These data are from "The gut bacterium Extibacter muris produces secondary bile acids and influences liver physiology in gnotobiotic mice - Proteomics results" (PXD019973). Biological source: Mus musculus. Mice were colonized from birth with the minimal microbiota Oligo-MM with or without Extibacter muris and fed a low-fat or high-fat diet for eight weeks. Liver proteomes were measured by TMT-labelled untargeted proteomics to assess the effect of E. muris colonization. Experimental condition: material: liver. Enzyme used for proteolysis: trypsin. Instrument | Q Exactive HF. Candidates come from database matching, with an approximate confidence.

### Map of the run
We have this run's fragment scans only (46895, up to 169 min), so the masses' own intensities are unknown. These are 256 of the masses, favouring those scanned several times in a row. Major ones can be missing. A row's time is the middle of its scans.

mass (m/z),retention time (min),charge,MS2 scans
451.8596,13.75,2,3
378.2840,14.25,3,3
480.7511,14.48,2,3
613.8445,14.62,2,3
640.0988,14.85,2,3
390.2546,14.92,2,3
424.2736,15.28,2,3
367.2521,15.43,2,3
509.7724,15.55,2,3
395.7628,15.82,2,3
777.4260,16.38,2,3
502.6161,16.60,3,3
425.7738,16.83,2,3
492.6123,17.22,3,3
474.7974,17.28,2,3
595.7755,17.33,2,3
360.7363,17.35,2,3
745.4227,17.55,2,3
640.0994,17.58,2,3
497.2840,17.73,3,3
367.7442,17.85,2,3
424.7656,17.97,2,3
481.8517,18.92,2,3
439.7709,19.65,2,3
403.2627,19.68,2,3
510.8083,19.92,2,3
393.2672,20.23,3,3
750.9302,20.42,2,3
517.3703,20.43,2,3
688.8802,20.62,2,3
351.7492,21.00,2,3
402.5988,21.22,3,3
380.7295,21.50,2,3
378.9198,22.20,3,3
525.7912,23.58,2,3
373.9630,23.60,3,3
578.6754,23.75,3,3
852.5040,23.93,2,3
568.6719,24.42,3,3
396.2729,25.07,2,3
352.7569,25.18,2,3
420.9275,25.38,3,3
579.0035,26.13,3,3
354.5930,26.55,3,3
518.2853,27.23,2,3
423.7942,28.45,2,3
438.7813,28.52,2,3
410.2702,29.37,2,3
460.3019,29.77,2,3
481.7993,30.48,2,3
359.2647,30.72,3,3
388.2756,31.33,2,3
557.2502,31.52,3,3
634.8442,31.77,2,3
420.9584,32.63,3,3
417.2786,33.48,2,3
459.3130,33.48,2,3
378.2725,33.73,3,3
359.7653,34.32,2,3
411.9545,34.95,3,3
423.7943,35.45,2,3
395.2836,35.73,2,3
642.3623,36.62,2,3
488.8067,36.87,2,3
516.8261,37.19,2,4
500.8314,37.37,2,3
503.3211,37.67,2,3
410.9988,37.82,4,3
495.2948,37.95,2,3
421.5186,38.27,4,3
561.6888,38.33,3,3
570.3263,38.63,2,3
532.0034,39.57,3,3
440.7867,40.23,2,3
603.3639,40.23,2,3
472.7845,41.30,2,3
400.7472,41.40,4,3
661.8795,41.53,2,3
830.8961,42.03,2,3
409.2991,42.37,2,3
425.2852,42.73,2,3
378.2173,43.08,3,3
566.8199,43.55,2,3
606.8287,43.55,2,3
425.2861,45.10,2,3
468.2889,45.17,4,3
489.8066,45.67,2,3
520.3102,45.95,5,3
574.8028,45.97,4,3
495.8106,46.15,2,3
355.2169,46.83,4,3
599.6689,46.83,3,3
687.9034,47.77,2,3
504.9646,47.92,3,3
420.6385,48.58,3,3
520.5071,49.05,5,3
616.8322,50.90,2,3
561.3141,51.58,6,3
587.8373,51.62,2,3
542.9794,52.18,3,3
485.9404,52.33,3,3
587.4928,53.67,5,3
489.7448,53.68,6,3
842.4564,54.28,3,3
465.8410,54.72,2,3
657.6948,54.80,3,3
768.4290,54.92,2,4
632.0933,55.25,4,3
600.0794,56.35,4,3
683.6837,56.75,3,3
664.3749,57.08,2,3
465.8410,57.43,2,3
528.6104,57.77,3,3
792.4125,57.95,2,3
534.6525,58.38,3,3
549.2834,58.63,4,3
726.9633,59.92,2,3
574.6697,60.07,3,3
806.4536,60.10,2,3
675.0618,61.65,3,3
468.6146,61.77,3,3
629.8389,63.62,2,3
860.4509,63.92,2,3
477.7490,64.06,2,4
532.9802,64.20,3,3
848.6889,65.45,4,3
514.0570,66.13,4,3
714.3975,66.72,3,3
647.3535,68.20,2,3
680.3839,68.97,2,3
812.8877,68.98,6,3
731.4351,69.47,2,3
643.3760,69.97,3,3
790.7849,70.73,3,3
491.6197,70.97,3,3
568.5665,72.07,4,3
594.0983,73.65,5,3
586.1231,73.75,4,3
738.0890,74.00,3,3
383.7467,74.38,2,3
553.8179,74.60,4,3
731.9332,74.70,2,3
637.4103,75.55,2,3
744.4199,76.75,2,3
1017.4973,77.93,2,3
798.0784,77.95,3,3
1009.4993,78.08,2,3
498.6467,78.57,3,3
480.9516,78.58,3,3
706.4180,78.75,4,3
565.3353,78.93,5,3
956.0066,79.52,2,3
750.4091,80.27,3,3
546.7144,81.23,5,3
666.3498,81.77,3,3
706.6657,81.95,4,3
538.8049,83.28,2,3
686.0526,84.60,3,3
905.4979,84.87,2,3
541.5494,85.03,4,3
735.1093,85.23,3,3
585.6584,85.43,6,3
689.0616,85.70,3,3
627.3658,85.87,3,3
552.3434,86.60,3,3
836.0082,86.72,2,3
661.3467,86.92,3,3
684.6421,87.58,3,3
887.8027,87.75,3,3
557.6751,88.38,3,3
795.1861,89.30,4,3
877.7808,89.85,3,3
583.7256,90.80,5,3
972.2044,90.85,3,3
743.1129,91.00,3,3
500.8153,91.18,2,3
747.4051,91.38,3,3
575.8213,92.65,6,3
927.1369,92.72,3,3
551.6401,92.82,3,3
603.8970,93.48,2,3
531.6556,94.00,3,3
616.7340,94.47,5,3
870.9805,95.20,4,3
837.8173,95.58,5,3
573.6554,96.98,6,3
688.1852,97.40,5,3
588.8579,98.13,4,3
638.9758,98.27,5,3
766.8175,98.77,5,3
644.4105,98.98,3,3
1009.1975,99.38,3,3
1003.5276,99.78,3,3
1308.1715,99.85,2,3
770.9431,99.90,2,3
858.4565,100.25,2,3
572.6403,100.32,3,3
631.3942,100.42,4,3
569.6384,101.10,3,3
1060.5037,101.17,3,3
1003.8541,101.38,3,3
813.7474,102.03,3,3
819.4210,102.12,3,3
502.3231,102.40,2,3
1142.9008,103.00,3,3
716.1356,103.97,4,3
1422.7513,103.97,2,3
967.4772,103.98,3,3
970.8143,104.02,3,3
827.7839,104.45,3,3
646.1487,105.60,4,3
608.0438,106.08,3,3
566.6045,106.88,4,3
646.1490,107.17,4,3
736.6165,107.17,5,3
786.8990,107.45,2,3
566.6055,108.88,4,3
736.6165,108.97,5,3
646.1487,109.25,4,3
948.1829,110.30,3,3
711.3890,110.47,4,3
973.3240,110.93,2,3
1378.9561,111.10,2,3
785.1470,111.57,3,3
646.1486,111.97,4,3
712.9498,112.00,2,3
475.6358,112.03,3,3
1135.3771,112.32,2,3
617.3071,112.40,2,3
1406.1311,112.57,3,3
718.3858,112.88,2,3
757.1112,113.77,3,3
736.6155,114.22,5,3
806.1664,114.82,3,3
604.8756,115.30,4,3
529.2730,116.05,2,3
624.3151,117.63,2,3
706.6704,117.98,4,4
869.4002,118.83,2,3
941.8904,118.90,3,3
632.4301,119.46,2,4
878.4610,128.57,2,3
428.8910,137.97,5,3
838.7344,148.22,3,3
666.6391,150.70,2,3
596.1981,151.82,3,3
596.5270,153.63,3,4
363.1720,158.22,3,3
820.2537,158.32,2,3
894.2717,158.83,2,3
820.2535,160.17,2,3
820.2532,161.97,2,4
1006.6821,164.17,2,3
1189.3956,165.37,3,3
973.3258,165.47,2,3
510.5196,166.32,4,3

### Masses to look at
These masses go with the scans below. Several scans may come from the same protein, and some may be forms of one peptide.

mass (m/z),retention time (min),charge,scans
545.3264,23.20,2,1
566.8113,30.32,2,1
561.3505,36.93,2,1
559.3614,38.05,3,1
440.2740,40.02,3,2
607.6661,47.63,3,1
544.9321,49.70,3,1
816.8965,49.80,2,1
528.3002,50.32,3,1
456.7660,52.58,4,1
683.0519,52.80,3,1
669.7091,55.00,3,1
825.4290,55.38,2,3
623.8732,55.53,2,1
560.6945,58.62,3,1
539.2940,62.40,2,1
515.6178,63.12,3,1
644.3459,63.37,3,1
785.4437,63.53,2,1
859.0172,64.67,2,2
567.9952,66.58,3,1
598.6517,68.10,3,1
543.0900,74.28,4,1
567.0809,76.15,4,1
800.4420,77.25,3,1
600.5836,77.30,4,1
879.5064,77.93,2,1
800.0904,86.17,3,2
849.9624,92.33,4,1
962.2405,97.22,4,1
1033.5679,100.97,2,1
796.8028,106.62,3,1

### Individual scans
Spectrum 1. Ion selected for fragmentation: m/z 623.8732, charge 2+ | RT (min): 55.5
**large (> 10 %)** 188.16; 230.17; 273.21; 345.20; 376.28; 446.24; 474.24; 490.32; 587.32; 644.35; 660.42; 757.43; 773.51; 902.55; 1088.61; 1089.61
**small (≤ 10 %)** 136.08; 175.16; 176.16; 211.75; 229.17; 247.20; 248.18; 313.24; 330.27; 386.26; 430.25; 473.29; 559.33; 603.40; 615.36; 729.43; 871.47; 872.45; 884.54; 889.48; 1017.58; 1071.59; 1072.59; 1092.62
What it could be:
#1 [TMT6plex]-DELGLNK[TMT6plex] 99%
Source protein: Carbamoyl-phosphate synthase [ammonia], mitochondrial (Cps1, Q8C196)
Peak identities: 230.17 whole tag, 474.24 b2, 345.20 b1, 644.35 b4, 376.28 y1, 446.24 a2, 490.32 y2, 660.42 y4, 587.32 b3, 757.43 b5, 773.51 y5, 902.55 y6, 729.43 a5, 559.33 a3, 871.47 b6, 603.40 y3, 473.29 y2-NH3, 884.54 y6-H2O, 615.36 precursor-NH3²⁺

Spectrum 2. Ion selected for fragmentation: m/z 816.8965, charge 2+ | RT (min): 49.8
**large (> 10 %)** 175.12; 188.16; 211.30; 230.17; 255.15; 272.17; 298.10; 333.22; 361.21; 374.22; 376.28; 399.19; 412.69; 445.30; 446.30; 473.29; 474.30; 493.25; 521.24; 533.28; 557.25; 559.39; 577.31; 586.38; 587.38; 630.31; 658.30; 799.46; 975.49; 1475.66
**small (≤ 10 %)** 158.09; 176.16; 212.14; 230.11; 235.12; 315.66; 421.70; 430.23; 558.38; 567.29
What it could be:
#1 [TMT6plex]-MC[Carbamidomethyl]HPSVDGFTPR 99%
Source protein: Carbamoyl-phosphate synthase [ammonia], mitochondrial (Cps1, Q8C196)
Peak identities: 577.31 y5, 230.17 whole tag, 521.24 b2, 255.15 y2-NH3, 658.30 b3, 630.31 a3, 361.21 b1, 975.49 y9, 493.25 a2, 175.12 y1, 333.22 a1, 272.17 y2, 298.10 internal C[Carbamidomethyl]H, 399.19 internal PSVD, 557.25 b8²⁺, 158.09 y1-NH3, 235.12 internal HP

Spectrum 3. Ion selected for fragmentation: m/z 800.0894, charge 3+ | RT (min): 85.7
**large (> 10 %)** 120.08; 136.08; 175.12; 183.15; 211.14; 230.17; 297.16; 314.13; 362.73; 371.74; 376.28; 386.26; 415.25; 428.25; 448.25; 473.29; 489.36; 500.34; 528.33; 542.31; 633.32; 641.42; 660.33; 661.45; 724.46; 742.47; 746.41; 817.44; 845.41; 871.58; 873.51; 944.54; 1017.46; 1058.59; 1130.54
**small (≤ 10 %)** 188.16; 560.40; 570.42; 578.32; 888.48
What it could be:
#1 [TMT6plex]-GQILTMANPIIGN[Deamidated]GGAPDTTAR 98%
Source protein: Carbamoyl-phosphate synthase [ammonia], mitochondrial (Cps1, Q8C196)
Peak identities: 230.17 whole tag, 742.47 b5, 724.46 b5-H2O, 641.42 b4, 1058.59 b8, 845.41 y9, 528.33 b3, 183.15 internal PI-CO, 448.25 y4, 415.25 b2, 175.12 y1, 944.54 b7, 1017.46 y11, 211.14 internal PI, 873.51 b6, 660.33 y6, 1130.54 y12, 500.34 a3, 314.13 internal PDT

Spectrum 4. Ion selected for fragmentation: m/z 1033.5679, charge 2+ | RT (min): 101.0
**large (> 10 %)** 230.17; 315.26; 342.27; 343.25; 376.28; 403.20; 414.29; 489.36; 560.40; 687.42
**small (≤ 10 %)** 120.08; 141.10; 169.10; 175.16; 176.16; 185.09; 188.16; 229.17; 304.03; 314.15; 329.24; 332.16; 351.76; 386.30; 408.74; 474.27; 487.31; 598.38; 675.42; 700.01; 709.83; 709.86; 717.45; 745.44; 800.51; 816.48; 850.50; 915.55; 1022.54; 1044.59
What it could be:
#1 [TMT6plex]-IAPSFAVESMEDALK[TMT6plex] 99%
Source protein: Carbamoyl-phosphate synthase [ammonia], mitochondrial (Cps1, Q8C196)
Peak identities: 230.17 whole tag, 343.25 b1, 376.28 y1, 315.26 a1, 414.29 b2, 560.40 y3, 489.36 y2, 403.20 internal APSF, 1022.54 y7, 745.44 b5, 816.48 b6, 386.30 a2, 675.42 y4, 1044.59 b8, 332.16 internal PSF, 915.55 b7, 598.38 b4, 169.10 internal AP, 185.09 internal PS, 314.15 internal PSF-H2O, 120.08 F immonium, 717.45 a5, 141.10 internal AP-CO

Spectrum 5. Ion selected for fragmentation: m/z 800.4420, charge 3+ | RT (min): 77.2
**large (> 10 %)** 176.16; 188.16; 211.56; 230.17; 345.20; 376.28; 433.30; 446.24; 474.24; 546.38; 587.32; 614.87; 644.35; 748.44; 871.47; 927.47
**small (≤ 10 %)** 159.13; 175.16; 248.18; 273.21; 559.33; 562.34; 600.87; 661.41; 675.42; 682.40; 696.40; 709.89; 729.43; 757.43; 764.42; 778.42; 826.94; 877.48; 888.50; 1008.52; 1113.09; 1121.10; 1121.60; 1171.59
Relative to scan 1, this peptide measures about 1152.57 Da heavier. Recurring here: scan 1's b1, b2, b3, b4, b5, b6 and y1.
What it could be:
#1 [TMT6plex]-DELGLNK[TMT6plex]YMESDGIK[TMT6plex] 99%
Source protein: Carbamoyl-phosphate synthase [ammonia], mitochondrial (Cps1, Q8C196)
Peak identities: 230.17 whole tag, 546.38 y3, 376.28 y1, 474.24 b2, 345.20 b1, 644.35 b4, 446.24 a2, 587.32 b3, 748.44 y5, 871.47 b6, 614.87 b7²⁺, 927.47 b12²⁺, 696.40 b8²⁺, 757.43 b5, 877.48 y6, 729.43 a5, 559.33 a3, 1171.59 y8, 661.41 y4, 1008.52 y7

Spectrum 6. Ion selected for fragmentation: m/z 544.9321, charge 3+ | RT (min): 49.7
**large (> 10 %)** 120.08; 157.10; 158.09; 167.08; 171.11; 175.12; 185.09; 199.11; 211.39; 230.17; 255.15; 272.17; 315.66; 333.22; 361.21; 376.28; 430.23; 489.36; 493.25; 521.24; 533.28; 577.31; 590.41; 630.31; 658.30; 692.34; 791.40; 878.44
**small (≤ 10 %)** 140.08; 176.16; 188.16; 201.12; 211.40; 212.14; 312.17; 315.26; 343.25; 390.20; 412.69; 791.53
Same neutral mass as scan 2, in a different charge state and at about the same time. Recurring here: scan 2's b1, b2, b3, y1, y2 and y5.
What it could be:
#1 [TMT6plex]-MC[Carbamidomethyl]HPSVDGFTPR 99%
Source protein: Carbamoyl-phosphate synthase [ammonia], mitochondrial (Cps1, Q8C196)
Peak identities: 230.17 whole tag, 521.24 b2, 577.31 y5, 361.21 b1, 630.31 a3, 255.15 y2-NH3, 493.25 a2, 658.30 b3, 120.08 F immonium, 878.44 y8, 157.10 internal PS-CO, 185.09 internal PS, 175.12 y1, 692.34 y6, 272.17 y2, 333.22 a1, 167.08 internal PS-H2O, 791.40 y7, 171.11 internal TP-CO, 199.11 internal TP, 158.09 y1-NH3, 412.69 b5-H2O²⁺

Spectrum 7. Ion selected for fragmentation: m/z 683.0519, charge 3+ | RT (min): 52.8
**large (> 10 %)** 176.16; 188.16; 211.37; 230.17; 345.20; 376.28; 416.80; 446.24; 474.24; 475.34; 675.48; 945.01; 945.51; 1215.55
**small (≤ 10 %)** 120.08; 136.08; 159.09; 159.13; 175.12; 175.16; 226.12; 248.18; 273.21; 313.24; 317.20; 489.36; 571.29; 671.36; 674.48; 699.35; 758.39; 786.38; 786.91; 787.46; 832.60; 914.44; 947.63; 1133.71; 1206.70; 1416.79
What it could be:
#1 [TMT6plex]-DEPQSQWDK[TMT6plex]VK[TMT6plex] 99%
Source protein: Apolipoprotein A-I (Apoa1, Q00623)
Peak identities: 230.17 whole tag, 376.28 y1, 345.20 b1, 474.24 b2, 446.24 a2, 416.80 y3²⁺, 1215.55 b8, 475.34 y2, 699.35 b4, 787.46 y9²⁺, 159.09 W immonium, 226.12 internal PQ, 914.44 b6, 832.60 y3, 947.63 y4, 786.38 b5, 317.20 a1, 1133.71 y5, 571.29 b3, 786.91 b9²⁺, 671.36 a4, 758.39 a5

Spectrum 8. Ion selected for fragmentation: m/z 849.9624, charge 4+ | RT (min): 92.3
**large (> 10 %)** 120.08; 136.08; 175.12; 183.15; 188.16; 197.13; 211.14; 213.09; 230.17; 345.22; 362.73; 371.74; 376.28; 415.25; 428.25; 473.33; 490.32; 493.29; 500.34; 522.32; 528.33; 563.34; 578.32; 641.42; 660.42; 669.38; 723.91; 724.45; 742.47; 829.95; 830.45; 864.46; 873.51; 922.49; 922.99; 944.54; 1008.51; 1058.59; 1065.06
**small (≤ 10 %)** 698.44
Compared with scan 3, the neutral mass is about 998.57 Da heavier. Recurring here: scan 3's b2, b3, b4, b5, b6, b7 and b8.
What it could be:
#1 [TMT6plex]-GQILTMANPIIGN[Deamidated]GGAPDTTARDELGLNK[TMT6plex] 95%
Source protein: Carbamoyl-phosphate synthase [ammonia], mitochondrial (Cps1, Q8C196)
Peak identities: 230.17 whole tag, 742.47 b5, 183.15 internal PI-CO, 1058.59 b8, 528.33 b3, 641.42 b4, 724.45 b5-H2O, 376.28 y1, 922.99 y16²⁺ iso1, 415.25 b2, 723.91 y11²⁺, 944.54 b7, 830.45 y13²⁺ iso1, 211.14 internal PI, 922.49 y16²⁺, 829.95 y13²⁺, 873.51 b6, 1008.51 y18²⁺, 490.32 y2, 500.34 a3, 1065.06 y19²⁺, 660.42 y4, 213.09 internal PD

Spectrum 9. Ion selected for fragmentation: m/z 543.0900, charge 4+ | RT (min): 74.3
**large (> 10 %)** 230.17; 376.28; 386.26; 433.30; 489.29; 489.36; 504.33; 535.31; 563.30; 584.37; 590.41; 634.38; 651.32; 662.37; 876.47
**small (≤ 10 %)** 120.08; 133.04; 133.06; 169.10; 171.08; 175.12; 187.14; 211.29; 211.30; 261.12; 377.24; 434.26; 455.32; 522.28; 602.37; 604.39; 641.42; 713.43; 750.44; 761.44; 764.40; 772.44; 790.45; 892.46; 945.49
What it could be:
#1 [TMT6plex]-GTTITSVLPK[TMT6plex]PALVASR 90%
Source protein: Carbamoyl-phosphate synthase [ammonia], mitochondrial (Cps1, Q8C196)
Peak identities: 230.17 whole tag, 584.37 y9²⁺, 489.29 b3, 713.43 y7, 772.44 b6-H2O, 602.37 b4, 175.12 y1, 790.45 b6

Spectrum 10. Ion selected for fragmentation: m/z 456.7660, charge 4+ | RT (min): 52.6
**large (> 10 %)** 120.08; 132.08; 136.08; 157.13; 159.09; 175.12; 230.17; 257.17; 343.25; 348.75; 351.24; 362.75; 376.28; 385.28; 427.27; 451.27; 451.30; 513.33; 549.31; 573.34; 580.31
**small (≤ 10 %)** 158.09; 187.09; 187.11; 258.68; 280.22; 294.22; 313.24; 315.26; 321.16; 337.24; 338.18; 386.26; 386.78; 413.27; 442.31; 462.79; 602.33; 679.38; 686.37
What it could be:
#1 [TMT6plex]-KWK[TMT6plex]EDVELYR 75%
#2 K[TMT6plex]WK[TMT6plex]EDVELYR 20%
Source protein: Apolipoprotein A-I (Apoa1, Q00623)
Peak identities (first sequence): 230.17 whole tag, 175.12 y1, 580.31 y4, 136.08 Y immonium, 573.34 b5²⁺, 451.27 y3, 159.09 W immonium, 451.30 b3²⁺, 321.16 y2-NH3, 338.18 y2, 158.09 y1-NH3, 602.33 internal K[TMT6plex]ED, 679.38 y5

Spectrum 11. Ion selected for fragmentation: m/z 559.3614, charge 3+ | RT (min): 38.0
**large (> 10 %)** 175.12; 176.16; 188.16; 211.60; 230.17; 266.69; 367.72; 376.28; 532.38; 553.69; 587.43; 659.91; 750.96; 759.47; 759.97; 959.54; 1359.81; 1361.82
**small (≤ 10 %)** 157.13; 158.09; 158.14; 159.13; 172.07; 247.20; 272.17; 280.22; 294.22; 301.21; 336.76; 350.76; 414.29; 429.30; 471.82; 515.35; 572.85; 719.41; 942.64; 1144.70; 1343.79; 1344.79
What it could be:
#1 [TMT6plex]-K[TMT6plex]ILESDRK[TMT6plex] 99%
Source protein: Carbamoyl-phosphate synthase [ammonia], mitochondrial (Cps1, Q8C196)
Peak identities: 230.17 whole tag, 376.28 y1, 553.69 precursor-NH3³⁺, 266.69 y2²⁺, 367.72 y4²⁺, 959.54 y6-NH3, 587.43 b1, 532.38 y2, 572.85 b6²⁺, 294.22 b1²⁺, 471.82 b4²⁺, 350.76 b2²⁺, 942.64 b4, 1144.70 b6, 515.35 y2-NH3

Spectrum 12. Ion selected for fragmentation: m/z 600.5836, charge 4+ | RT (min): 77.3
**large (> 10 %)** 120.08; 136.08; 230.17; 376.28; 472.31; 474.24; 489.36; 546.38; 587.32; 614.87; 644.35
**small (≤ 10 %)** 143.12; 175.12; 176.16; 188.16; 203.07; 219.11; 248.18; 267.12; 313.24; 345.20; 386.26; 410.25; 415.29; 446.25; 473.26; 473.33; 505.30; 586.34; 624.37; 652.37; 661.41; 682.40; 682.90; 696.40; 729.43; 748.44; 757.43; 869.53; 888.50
Same neutral mass as scan 5, at another charge and at about the same time. The peaks in common include that scan's b4, b5, b7²⁺, b8²⁺, y1, y3, y4 and y5.
What it could be:
#1 [TMT6plex]-DELGLNK[TMT6plex]YMESDGIK[TMT6plex] 99%
Source protein: Carbamoyl-phosphate synthase [ammonia], mitochondrial (Cps1, Q8C196)
Peak identities: 230.17 whole tag, 376.28 y1, 644.35 b4, 136.08 Y immonium, 474.24 b2, 546.38 y3, 614.87 b7²⁺, 472.31 internal NK[TMT6plex], 587.32 b3, 489.36 y2, 345.20 b1, 446.25 a2, 757.43 b5, 696.40 b8²⁺, 652.37 internal K[TMT6plex]YM, 748.44 y5, 661.41 y4, 729.43 a5, 203.07 internal SD

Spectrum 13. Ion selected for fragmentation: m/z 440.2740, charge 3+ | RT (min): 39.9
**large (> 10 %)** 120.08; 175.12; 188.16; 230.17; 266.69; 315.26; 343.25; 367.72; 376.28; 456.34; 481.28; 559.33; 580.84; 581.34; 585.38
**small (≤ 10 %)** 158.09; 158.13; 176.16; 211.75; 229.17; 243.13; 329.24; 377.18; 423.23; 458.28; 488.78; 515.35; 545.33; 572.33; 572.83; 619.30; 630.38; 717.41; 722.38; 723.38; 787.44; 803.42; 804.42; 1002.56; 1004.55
Against scan 11, the neutral mass is about 357.26 Da lighter. Recurring here: that scan's y1, y2²⁺ and y4²⁺. Shifted by that mass: scan 11's b4 to 585.38 (b3 here), b6 to 787.44 (b5 here).
What it could be:
#1 [TMT6plex]-ILESDRK[TMT6plex] 99%
Source protein: Carbamoyl-phosphate synthase [ammonia], mitochondrial (Cps1, Q8C196)
Peak identities: 230.17 whole tag, 343.25 b1, 376.28 y1, 456.34 b2, 585.38 b3, 266.69 y2²⁺, 315.26 a1, 367.72 y4²⁺, 787.44 b5, 717.41 y4-NH3, 630.38 y3-NH3, 515.35 y2-NH3, 423.23 y5-H2O²⁺, 488.78 y6²⁺

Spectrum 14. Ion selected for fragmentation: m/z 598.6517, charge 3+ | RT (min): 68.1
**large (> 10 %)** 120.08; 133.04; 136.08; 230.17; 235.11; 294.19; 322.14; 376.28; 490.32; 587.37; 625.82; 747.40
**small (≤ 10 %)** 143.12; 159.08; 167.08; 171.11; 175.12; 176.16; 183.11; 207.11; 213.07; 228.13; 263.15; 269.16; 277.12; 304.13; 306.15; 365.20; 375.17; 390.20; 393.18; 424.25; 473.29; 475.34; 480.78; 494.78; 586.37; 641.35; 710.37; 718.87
What it could be:
#1 SAYALGGLGSGIC[Carbamidomethyl]PNK[TMT6plex] 90%
Source protein: Carbamoyl-phosphate synthase [ammonia], mitochondrial (Cps1, Q8C196)
Peak identities: 587.37 y3, 136.08 Y immonium, 230.17 whole tag, 376.28 y1, 490.32 y2, 133.04 C(cam) immonium, 322.14 b3, 747.40 y4, 235.11 internal AY, 294.19 y3²⁺, 207.11 internal AY-CO, 473.29 y2-NH3, 143.12 internal LG-CO, 304.13 b3-H2O, 393.18 b4, 159.08 b2, 228.13 internal LGG, 375.17 b4-H2O, 306.15 internal AYA, 171.11 internal LG

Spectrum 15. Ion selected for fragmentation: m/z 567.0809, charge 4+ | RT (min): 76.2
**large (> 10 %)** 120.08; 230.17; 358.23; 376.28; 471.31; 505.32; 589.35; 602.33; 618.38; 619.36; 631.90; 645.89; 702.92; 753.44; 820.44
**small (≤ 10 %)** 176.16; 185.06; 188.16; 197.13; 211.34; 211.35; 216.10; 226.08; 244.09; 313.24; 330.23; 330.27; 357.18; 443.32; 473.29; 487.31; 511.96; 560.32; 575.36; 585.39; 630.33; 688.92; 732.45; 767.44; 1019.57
What it could be:
#1 [TMT6plex]-QLFSDK[TMT6plex]LNEINEK[TMT6plex] 99%
Source protein: Carbamoyl-phosphate synthase [ammonia], mitochondrial (Cps1, Q8C196)
Peak identities: 230.17 whole tag, 619.36 y3, 358.23 b1, 376.28 y1, 120.08 F immonium, 471.31 b2, 589.35 b6²⁺, 820.44 b5, 505.32 y2, 702.92 b8²⁺, 645.89 b7²⁺, 618.38 b3, 602.33 y3-NH3, 330.23 a1, 767.44 b9²⁺, 226.08 internal NE-H2O, 560.32 internal SDK[TMT6plex], 443.32 a2, 487.31 y2-H2O, 585.39 internal K[TMT6plex]LN, 244.09 internal NE, 732.45 y4, 216.10 internal NE-CO, 473.29 internal DK[TMT6plex], 357.18 internal LNE

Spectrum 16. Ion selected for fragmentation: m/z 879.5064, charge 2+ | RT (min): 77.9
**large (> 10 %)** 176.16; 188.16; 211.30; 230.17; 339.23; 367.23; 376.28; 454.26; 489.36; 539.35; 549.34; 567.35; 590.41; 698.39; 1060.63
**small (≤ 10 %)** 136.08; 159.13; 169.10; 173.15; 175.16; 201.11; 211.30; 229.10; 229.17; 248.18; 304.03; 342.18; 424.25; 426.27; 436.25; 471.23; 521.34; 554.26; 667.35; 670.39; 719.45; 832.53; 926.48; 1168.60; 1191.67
What it could be:
#1 [TMT6plex]-HSLMPMLETLK[TMT6plex] 99%
Source protein: Apolipoprotein A-I (Apoa1, Q00623)
Peak identities: 230.17 whole tag, 454.26 b2, 567.35 b3, 376.28 y1, 698.39 b4, 367.23 b1, 1060.63 y7, 590.41 y3, 339.23 a1, 549.34 b3-H2O, 489.36 y2, 539.35 a3, 229.10 internal MP, 670.39 a4, 426.27 a2, 719.45 y4, 436.25 b2-H2O, 201.11 internal MP-CO, 832.53 y5, 926.48 b6, 342.18 internal LMP, 471.23 internal PMLE, 1191.67 y8, 1168.60 b8

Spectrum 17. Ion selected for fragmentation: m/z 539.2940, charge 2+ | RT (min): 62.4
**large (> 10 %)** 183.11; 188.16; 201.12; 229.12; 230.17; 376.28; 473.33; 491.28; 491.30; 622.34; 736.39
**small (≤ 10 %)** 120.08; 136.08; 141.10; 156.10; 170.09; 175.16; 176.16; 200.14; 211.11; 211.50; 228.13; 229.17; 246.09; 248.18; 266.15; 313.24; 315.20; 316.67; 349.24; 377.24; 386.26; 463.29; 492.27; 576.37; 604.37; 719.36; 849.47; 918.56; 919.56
What it could be:
#1 DILNMDK[TMT6plex] 99%
Source protein: Carbamoyl-phosphate synthase [ammonia], mitochondrial (Cps1, Q8C196)
Peak identities: 201.12 a2, 230.17 whole tag, 376.28 y1, 491.30 y2, 229.12 b2, 622.34 y3, 736.39 y4, 228.13 internal LN, 719.36 y4-NH3, 200.14 internal LN-CO, 211.11 b2-H2O, 849.47 y5, 246.09 internal NM

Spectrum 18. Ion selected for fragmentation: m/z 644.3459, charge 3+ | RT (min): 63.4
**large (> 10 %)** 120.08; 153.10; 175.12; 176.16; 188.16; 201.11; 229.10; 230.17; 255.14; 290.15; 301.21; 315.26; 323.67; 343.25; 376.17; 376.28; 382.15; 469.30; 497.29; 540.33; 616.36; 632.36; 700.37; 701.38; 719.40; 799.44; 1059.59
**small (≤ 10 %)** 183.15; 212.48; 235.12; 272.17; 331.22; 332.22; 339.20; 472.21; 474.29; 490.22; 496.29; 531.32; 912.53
What it could be:
#1 [TMT6plex]-IMGTSPLQIDRAEDR 99%
Source protein: Carbamoyl-phosphate synthase [ammonia], mitochondrial (Cps1, Q8C196)
Peak identities: 230.17 whole tag, 175.12 y1, 290.15 y2, 719.40 b5, 343.25 b1, 315.26 a1, 701.38 b5-H2O, 632.36 b4, 323.67 y5²⁺, 472.21 y4-H2O, 531.32 b3, 490.22 y4, 339.20 internal PLQ, 474.29 b2

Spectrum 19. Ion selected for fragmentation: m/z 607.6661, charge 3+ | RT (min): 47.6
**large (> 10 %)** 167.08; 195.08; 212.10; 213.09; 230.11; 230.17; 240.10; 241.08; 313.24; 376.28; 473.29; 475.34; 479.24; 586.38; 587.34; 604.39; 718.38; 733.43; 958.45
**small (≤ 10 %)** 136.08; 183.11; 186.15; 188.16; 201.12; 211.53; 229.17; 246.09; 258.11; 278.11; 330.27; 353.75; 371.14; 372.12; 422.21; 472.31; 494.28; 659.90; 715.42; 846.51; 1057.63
What it could be:
#1 QEMNK[TMT6plex]DLEEVK[TMT6plex] 99%
Source protein: Apolipoprotein A-I (Apoa1, Q00623)
Peak identities: 230.17 whole tag, 376.28 y1, 475.34 y2, 604.39 y3, 733.43 y4, 240.10 b2-H2O, 587.34 internal NK[TMT6plex]D, 958.45 b6-NH3, 479.24 b6-H2O²⁺, 718.38 internal MNK[TMT6plex]D, 241.08 b2-NH3, 473.29 internal K[TMT6plex]D, 230.11 a2, 586.38 y3-H2O, 715.42 y4-H2O, 472.31 internal NK[TMT6plex], 258.11 b2, 846.51 y5, 246.09 internal MN, 422.21 b5-NH3²⁺, 659.90 y7²⁺, 371.14 b3-H2O, 372.12 b3-NH3

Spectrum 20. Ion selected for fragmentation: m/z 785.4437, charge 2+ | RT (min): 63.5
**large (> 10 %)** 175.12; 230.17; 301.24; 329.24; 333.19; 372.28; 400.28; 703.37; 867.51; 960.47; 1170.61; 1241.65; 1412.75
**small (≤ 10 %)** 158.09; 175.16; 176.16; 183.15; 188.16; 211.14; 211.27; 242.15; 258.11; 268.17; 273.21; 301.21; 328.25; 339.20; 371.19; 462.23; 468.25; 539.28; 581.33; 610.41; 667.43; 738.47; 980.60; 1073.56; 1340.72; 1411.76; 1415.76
What it could be:
#1 [TMT6plex]-VAPLGAELQESAR 99%
Source protein: Apolipoprotein A-I (Apoa1, Q00623)
Peak identities: 230.17 whole tag, 329.24 b1, 301.24 a1, 400.28 b2, 1170.61 y11, 175.12 y1, 1241.65 y12, 867.51 b7, 333.19 y3, 703.37 y6, 960.47 y9, 372.28 a2, 667.43 b5, 183.15 internal PL-CO, 738.47 b6, 258.11 internal QE, 468.25 internal PLGAE, 158.09 y1-NH3, 339.20 internal APLG, 371.19 internal ELQ, 268.17 internal PLG, 242.15 internal LQ, 610.41 b4, 1073.56 y10, 581.33 internal PLGAEL, 211.14 internal PL, 980.60 b8, 462.23 y4

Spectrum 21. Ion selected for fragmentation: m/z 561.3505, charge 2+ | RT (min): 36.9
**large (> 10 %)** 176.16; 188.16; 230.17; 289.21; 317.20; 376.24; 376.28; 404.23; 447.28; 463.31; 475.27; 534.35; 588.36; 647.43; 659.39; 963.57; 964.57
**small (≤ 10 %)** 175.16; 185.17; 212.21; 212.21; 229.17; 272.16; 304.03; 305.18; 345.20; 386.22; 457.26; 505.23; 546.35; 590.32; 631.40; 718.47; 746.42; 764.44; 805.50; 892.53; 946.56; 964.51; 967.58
What it could be:
#1 [TMT6plex]-SSALASK[TMT6plex] 99%
Source protein: Carbamoyl-phosphate synthase [ammonia], mitochondrial (Cps1, Q8C196) (or a close relative)
Peak identities: 230.17 whole tag, 475.27 b3, 588.36 b4, 534.35 y3, 463.31 y2, 404.23 b2, 659.39 b5, 376.28 y1, 317.20 b1, 447.28 a3, 647.43 y4, 289.21 a1, 376.24 a2, 805.50 y6, 746.42 b6, 718.47 y5, 386.22 b2-H2O, 457.26 b3-H2O, 631.40 a5, 272.16 internal SAL

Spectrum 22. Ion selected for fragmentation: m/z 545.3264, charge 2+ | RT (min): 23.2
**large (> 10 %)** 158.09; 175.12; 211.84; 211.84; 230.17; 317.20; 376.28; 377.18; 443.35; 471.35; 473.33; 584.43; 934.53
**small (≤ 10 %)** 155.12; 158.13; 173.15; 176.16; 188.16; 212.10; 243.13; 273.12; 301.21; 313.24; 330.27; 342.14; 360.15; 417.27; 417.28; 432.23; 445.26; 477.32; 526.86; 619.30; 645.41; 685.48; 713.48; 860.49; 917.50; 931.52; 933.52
What it could be: not identified

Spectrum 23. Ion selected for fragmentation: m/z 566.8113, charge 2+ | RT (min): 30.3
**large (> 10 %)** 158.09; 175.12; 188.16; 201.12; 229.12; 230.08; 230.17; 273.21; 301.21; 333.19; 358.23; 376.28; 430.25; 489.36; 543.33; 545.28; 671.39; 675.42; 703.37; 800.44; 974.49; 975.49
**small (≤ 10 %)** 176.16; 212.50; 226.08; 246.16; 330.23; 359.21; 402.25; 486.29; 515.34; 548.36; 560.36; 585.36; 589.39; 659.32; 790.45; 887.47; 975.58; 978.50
Compared with scan 20, this peptide measures about 437.26 Da lighter. Recurring here: scan 20's y1, y3 and y6. Moved by the same mass: scan 20's b6 to 301.21 (b1 here), b7 to 430.25 (b2 here), b8 to 543.33 (b3 here).
What it could be:
#1 [TMT6plex]-AELQESAR 99%
Source protein: Apolipoprotein A-I (Apoa1, Q00623)
Peak identities: 230.17 whole tag, 175.12 y1, 430.25 b2, 543.33 b3, 671.39 b4, 158.09 y1-NH3, 333.19 y3, 703.37 y6, 800.44 b5, 301.21 b1, 273.21 a1, 402.25 a2, 515.34 a3, 887.47 b6, 246.16 y2

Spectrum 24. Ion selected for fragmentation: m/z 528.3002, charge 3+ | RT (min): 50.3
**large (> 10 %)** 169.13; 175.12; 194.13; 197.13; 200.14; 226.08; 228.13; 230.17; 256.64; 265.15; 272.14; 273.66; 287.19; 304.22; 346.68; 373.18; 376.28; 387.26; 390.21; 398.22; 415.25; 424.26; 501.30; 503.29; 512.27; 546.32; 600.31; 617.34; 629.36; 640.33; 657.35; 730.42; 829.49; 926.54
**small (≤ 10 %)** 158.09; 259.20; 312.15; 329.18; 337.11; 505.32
What it could be:
#1 [TMT6plex]-GQNQPVLNITNR 99%
Source protein: Carbamoyl-phosphate synthase [ammonia], mitochondrial (Cps1, Q8C196)
Peak identities: 415.25 b2, 287.19 b1, 657.35 b4, 730.42 y6, 617.34 y5, 169.13 internal PV-CO, 230.17 whole tag, 228.13 internal LN, 926.54 y8, 175.12 y1, 629.36 a4, 387.26 a2, 390.21 y3, 197.13 internal PV, 503.29 y4, 640.33 b4-NH3, 501.30 a3, 272.14 y2-NH3, 200.14 internal LN-CO, 600.31 y5-NH3, 398.22 b2-NH3, 829.49 y7, 424.26 internal PVLN, 512.27 b3-NH3, 373.18 y3-NH3, 329.18 internal NIT, 158.09 y1-NH3, 259.20 a1

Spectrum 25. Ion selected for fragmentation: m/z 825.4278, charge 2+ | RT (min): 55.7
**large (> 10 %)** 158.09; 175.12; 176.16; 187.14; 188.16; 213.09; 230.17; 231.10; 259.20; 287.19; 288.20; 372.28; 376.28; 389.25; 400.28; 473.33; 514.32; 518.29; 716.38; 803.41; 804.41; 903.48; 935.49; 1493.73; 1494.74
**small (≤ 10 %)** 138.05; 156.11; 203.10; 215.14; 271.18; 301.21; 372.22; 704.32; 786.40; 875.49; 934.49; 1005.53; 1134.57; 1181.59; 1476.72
What it could be:
#1 [TMT6plex]-GLNSDSVTEETLR 99%
Source protein: Carbamoyl-phosphate synthase [ammonia], mitochondrial (Cps1, Q8C196)
Peak identities: 230.17 whole tag, 175.12 y1, 287.19 b1, 716.38 b5, 372.28 a2, 158.09 y1-NH3, 400.28 b2, 187.14 internal TL-CO, 518.29 y4, 803.41 b6, 389.25 y3, 231.10 internal TE, 288.20 y2, 514.32 b3, 259.20 a1, 213.09 internal TE-H2O, 934.49 y8, 271.18 y2-NH3, 215.14 internal TL, 372.22 y3-NH3, 203.10 internal TE-CO

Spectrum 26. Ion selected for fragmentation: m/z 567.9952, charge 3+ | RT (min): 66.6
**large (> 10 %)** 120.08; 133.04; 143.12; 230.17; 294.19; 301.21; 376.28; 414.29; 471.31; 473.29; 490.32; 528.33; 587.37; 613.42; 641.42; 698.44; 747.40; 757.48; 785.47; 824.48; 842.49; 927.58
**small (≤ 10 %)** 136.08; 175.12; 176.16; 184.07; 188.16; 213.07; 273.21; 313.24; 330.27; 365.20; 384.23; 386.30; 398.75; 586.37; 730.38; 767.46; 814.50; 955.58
Relative to scan 14, this peptide measures about 91.97 Da lighter. Recurring here: scan 14's y1, y2, y3, y3²⁺ and y4. Shifted by that mass: that scan's b4 to 301.21 (b1 here).
What it could be:
#1 [TMT6plex]-ALGGLGSGIC[Carbamidomethyl]PNK[TMT6plex] 99%
Source protein: Carbamoyl-phosphate synthase [ammonia], mitochondrial (Cps1, Q8C196)
Peak identities: 230.17 whole tag, 587.37 y3, 528.33 b4, 842.49 b8, 376.28 y1, 490.32 y2, 641.42 b5, 133.04 C(cam) immonium, 301.21 b1, 698.44 b6, 785.47 b7, 471.31 b3, 414.29 b2, 747.40 y4, 824.48 b8-H2O, 613.42 a5, 294.19 y3²⁺, 757.48 a7, 927.58 a9, 473.29 y2-NH3, 814.50 a8, 767.46 b7-H2O, 386.30 a2, 273.21 a1, 955.58 b9, 730.38 y4-NH3

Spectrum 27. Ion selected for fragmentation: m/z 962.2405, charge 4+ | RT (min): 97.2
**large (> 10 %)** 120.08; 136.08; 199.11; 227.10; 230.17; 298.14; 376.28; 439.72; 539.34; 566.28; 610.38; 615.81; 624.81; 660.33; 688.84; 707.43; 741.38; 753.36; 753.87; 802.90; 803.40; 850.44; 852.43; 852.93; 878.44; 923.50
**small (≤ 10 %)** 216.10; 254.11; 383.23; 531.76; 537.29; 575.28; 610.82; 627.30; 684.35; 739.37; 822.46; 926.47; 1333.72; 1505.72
What it could be:
#1 [TMT6plex]-GYSFGHPSSVAGEVVFNTGLGGYPEALTDPAYK[TMT6plex] 99%
Source protein: Carbamoyl-phosphate synthase [ammonia], mitochondrial (Cps1, Q8C196)
Peak identities: 707.43 y4, 753.87 b13²⁺ iso1, 753.36 b13²⁺, 878.44 b6, 803.40 b14²⁺ iso1, 802.90 b14²⁺, 227.10 internal PE, 298.14 internal PEA, 376.28 y1, 539.34 y2, 230.17 whole tag, 741.38 b5, 660.33 b11²⁺, 136.08 Y immonium, 120.08 F immonium, 852.93 b15²⁺ iso1, 199.11 internal PE-CO, 852.43 b15²⁺, 615.81 b10-H2O²⁺, 566.28 b9-H2O²⁺, 610.38 y3, 688.84 b12²⁺, 850.44 a6, 624.81 b10²⁺, 439.72 b6²⁺, 923.50 y6, 531.76 b8²⁺, 575.28 b9²⁺, 822.46 y5, 1333.72 y10, 684.35 b4, 537.29 b3, 216.10 internal NT, 1505.72 b13, 627.30 internal PEALTD

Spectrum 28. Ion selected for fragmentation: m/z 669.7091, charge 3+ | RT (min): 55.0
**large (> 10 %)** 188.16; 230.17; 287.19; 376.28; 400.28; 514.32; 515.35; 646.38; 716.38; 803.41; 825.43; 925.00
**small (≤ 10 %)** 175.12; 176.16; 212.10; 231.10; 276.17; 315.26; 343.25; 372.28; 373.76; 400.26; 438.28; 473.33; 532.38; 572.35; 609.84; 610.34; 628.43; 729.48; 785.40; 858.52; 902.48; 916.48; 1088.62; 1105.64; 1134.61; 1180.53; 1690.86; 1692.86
Compared with scan 25, the neutral mass is about 357.26 Da heavier. The peaks in common include that scan's b1, b2, b3, b5 and b6. Moved by the same mass: that scan's y1 to 532.38 (y2 here).
What it could be:
#1 [TMT6plex]-GLNSDSVTEETLRK[TMT6plex] 99%
Source protein: Carbamoyl-phosphate synthase [ammonia], mitochondrial (Cps1, Q8C196)
Peak identities: 230.17 whole tag, 376.28 y1, 716.38 b5, 803.41 b6, 646.38 y9²⁺, 287.19 b1, 514.32 b3, 515.35 y2-NH3, 400.28 b2, 438.28 y5²⁺, 785.40 b6-H2O, 372.28 a2, 902.48 b7, 1105.64 y7, 729.48 y4-NH3, 532.38 y2, 231.10 internal TE, 628.43 y3-NH3, 858.52 y5-NH3, 1088.62 y7-NH3, 373.76 y4²⁺

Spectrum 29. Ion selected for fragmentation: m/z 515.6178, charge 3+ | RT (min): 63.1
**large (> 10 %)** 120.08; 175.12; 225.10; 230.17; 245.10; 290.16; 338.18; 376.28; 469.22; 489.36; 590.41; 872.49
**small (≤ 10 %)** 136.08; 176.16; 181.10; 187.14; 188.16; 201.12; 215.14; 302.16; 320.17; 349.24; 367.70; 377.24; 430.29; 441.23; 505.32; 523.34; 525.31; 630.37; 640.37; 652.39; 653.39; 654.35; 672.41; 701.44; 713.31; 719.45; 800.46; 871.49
Relative to scan 16, the neutral mass is about 213.17 Da lighter. Shared peaks include that scan's y1, y2, y3 and y4. Moved by the same mass: scan 16's b6 to 713.31.
What it could be:
#1 HSLMPM[Oxidation]LETLK[TMT6plex] 75%
#2 HSLMP[Oxidation]MLETLK[TMT6plex] 20%
Source protein: Apolipoprotein A-I (Apoa1, Q00623)
Peak identities (first sequence): 230.17 whole tag, 376.28 y1, 469.22 b4, 590.41 y3, 489.36 y2, 338.18 b3, 225.10 b2, 245.10 internal PM[Oxidation], 441.23 a4, 713.31 b6, 701.44 y4-H2O, 320.17 b3-H2O, 719.45 y4, 215.14 internal TL, 187.14 internal TL-CO, 201.12 internal SL

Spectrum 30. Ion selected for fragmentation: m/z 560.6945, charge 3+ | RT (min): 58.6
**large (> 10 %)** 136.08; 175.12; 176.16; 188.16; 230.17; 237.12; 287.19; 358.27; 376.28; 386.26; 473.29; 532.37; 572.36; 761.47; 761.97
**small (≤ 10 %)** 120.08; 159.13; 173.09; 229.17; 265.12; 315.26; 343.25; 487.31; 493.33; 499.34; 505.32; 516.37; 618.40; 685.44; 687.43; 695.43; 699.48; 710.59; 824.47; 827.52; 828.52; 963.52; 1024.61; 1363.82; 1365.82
What it could be:
#1 [TMT6plex]-GVLK[TMT6plex]EYGVK[TMT6plex] 99%
Source protein: Carbamoyl-phosphate synthase [ammonia], mitochondrial (Cps1, Q8C196)
Peak identities: 230.17 whole tag, 376.28 y1, 386.26 b2, 136.08 Y immonium, 358.27 a2, 287.19 b1, 532.37 y3, 499.34 b3, 695.43 y4, 493.33 b5²⁺, 824.47 y5

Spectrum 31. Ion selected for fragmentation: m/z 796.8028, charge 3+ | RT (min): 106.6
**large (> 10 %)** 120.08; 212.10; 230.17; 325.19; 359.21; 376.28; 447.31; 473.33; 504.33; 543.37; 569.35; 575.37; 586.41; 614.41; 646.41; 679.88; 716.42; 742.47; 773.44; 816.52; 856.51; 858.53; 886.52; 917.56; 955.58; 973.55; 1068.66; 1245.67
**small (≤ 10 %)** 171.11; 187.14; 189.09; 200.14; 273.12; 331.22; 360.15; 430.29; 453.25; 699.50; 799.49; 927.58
What it could be:
#1 [TMT6plex]-EPLFGISTGNIITGLAAGAK[TMT6plex] 99%
Source protein: Carbamoyl-phosphate synthase [ammonia], mitochondrial (Cps1, Q8C196)
Peak identities: 230.17 whole tag, 504.33 y3, 773.44 b5, 376.28 y1, 886.52 b6, 575.37 y4, 359.21 b1, 716.42 b4, 646.41 y5, 569.35 b3, 447.31 y2, 1245.67 b10, 742.47 y6-NH3, 120.08 F immonium, 917.56 y8, 973.55 b7, 816.52 y7, 858.53 a6, 430.29 y2-NH3, 360.15 internal STGN, 799.49 y7-NH3, 331.22 a1, 273.12 internal TGN, 171.11 internal GI, 189.09 internal ST
Probably co-isolated: [TMT6plex]-VTIAQGGVLPNIQAVLLPK[TMT6plex], 3+, precursor 797.17. Ions: 473.33 y2, 543.37 b3, 586.41 y3, 614.41 b4, 699.50 y4, 856.51 b7, 955.58 b8, 1068.66 b9

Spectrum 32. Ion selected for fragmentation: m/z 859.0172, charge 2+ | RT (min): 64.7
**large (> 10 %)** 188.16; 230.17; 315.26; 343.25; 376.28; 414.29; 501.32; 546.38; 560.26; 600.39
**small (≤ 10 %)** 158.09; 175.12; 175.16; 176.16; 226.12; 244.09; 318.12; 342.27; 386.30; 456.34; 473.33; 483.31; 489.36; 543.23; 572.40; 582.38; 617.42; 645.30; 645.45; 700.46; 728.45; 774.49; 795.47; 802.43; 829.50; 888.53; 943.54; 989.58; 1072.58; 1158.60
What it could be:
#1 [TMT6plex]-IASVQTNEVGLK[TMT6plex] 99%
Source protein: Carbamoyl-phosphate synthase [ammonia], mitochondrial (Cps1, Q8C196)
Peak identities: 230.17 whole tag, 343.25 b1, 376.28 y1, 501.32 b3, 315.26 a1, 546.38 y3, 414.29 b2, 600.39 b4, 645.45 y4, 728.45 b5, 489.36 y2, 572.40 a4, 1072.58 b8, 483.31 b3-H2O, 473.33 a3, 774.49 y5, 582.38 b4-H2O, 244.09 internal NE, 989.58 y7, 386.30 a2, 943.54 b7, 888.53 y6, 829.50 b6, 700.46 a5

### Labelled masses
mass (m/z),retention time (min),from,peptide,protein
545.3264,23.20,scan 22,unknown,-
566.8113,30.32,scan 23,[TMT6plex]-AELQESAR,Apoa1
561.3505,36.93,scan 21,[TMT6plex]-SSALASK[TMT6plex],Cps1 (or a close relative)
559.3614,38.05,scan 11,[TMT6plex]-K[TMT6plex]ILESDRK[TMT6plex],Cps1
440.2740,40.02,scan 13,[TMT6plex]-ILESDRK[TMT6plex],Cps1
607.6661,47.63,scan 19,QEMNK[TMT6plex]DLEEVK[TMT6plex],Apoa1
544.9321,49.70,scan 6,[TMT6plex]-MC[Carbamidomethyl]HPSVDGFTPR,Cps1
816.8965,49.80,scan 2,[TMT6plex]-MC[Carbamidomethyl]HPSVDGFTPR,Cps1
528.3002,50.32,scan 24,[TMT6plex]-GQNQPVLNITNR,Cps1
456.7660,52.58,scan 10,[TMT6plex]-KWK[TMT6plex]EDVELYR (site uncertain),Apoa1
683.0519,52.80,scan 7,[TMT6plex]-DEPQSQWDK[TMT6plex]VK[TMT6plex],Apoa1
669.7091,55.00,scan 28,[TMT6plex]-GLNSDSVTEETLRK[TMT6plex],Cps1
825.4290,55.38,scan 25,[TMT6plex]-GLNSDSVTEETLR,Cps1
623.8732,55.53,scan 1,[TMT6plex]-DELGLNK[TMT6plex],Cps1
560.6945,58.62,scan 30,[TMT6plex]-GVLK[TMT6plex]EYGVK[TMT6plex],Cps1
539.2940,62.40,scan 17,DILNMDK[TMT6plex],Cps1
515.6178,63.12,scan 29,HSLMPM[Oxidation]LETLK[TMT6plex] (site uncertain),Apoa1
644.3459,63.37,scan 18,[TMT6plex]-IMGTSPLQIDRAEDR,Cps1
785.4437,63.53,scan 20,[TMT6plex]-VAPLGAELQESAR,Apoa1
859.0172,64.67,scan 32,[TMT6plex]-IASVQTNEVGLK[TMT6plex],Cps1
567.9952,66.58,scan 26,[TMT6plex]-ALGGLGSGIC[Carbamidomethyl]PNK[TMT6plex],Cps1
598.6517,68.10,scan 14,SAYALGGLGSGIC[Carbamidomethyl]PNK[TMT6plex],Cps1
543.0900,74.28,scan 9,[TMT6plex]-GTTITSVLPK[TMT6plex]PALVASR,Cps1
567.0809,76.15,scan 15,[TMT6plex]-QLFSDK[TMT6plex]LNEINEK[TMT6plex],Cps1
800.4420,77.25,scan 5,[TMT6plex]-DELGLNK[TMT6plex]YMESDGIK[TMT6plex],Cps1
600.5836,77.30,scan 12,[TMT6plex]-DELGLNK[TMT6plex]YMESDGIK[TMT6plex],Cps1
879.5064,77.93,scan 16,[TMT6plex]-HSLMPMLETLK[TMT6plex],Apoa1
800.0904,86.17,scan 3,[TMT6plex]-GQILTMANPIIGN[Deamidated]GGAPDTTAR,Cps1
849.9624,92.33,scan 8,[TMT6plex]-GQILTMANPIIGN[Deamidated]GGAPDTTARDELGLNK[TMT6plex],Cps1
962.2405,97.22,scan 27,[TMT6plex]-GYSFGHPSSVAGEVVFNTGLGGYPEALTDPAYK[TMT6plex],Cps1
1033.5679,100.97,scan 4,[TMT6plex]-IAPSFAVESMEDALK[TMT6plex],Cps1
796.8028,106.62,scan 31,[TMT6plex]-EPLFGISTGNIITGLAAGAK[TMT6plex],Cps1

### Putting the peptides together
- Scans 1, 2, 3, 4, 5, 6, 8, 9, 11, 12, 13, 14, 15, 17, 18, 21, 24, 25, 26, 27, 28, 30, 31 and 32: 22 peptides of Carbamoyl-phosphate synthase [ammonia], mitochondrial (Cps1, Q8C196). These scans cover residues 58-127, 280-307, 317-328, 403-419, 466-477, 524-532, 548-575, 588-603, 722-728, 815-826, 883-889, 893-906 and 1075-1089 of its 1500 residues. 1 of the peptides could also come from a close relative.
- Scans 7, 10, 16, 19, 20, 23 and 29: 6 peptides of Apolipoprotein A-I (Apoa1, Q00623). These scans cover residues 25-35, 107-117, 130-139, 142-154 and 237-247 of its 264 residues.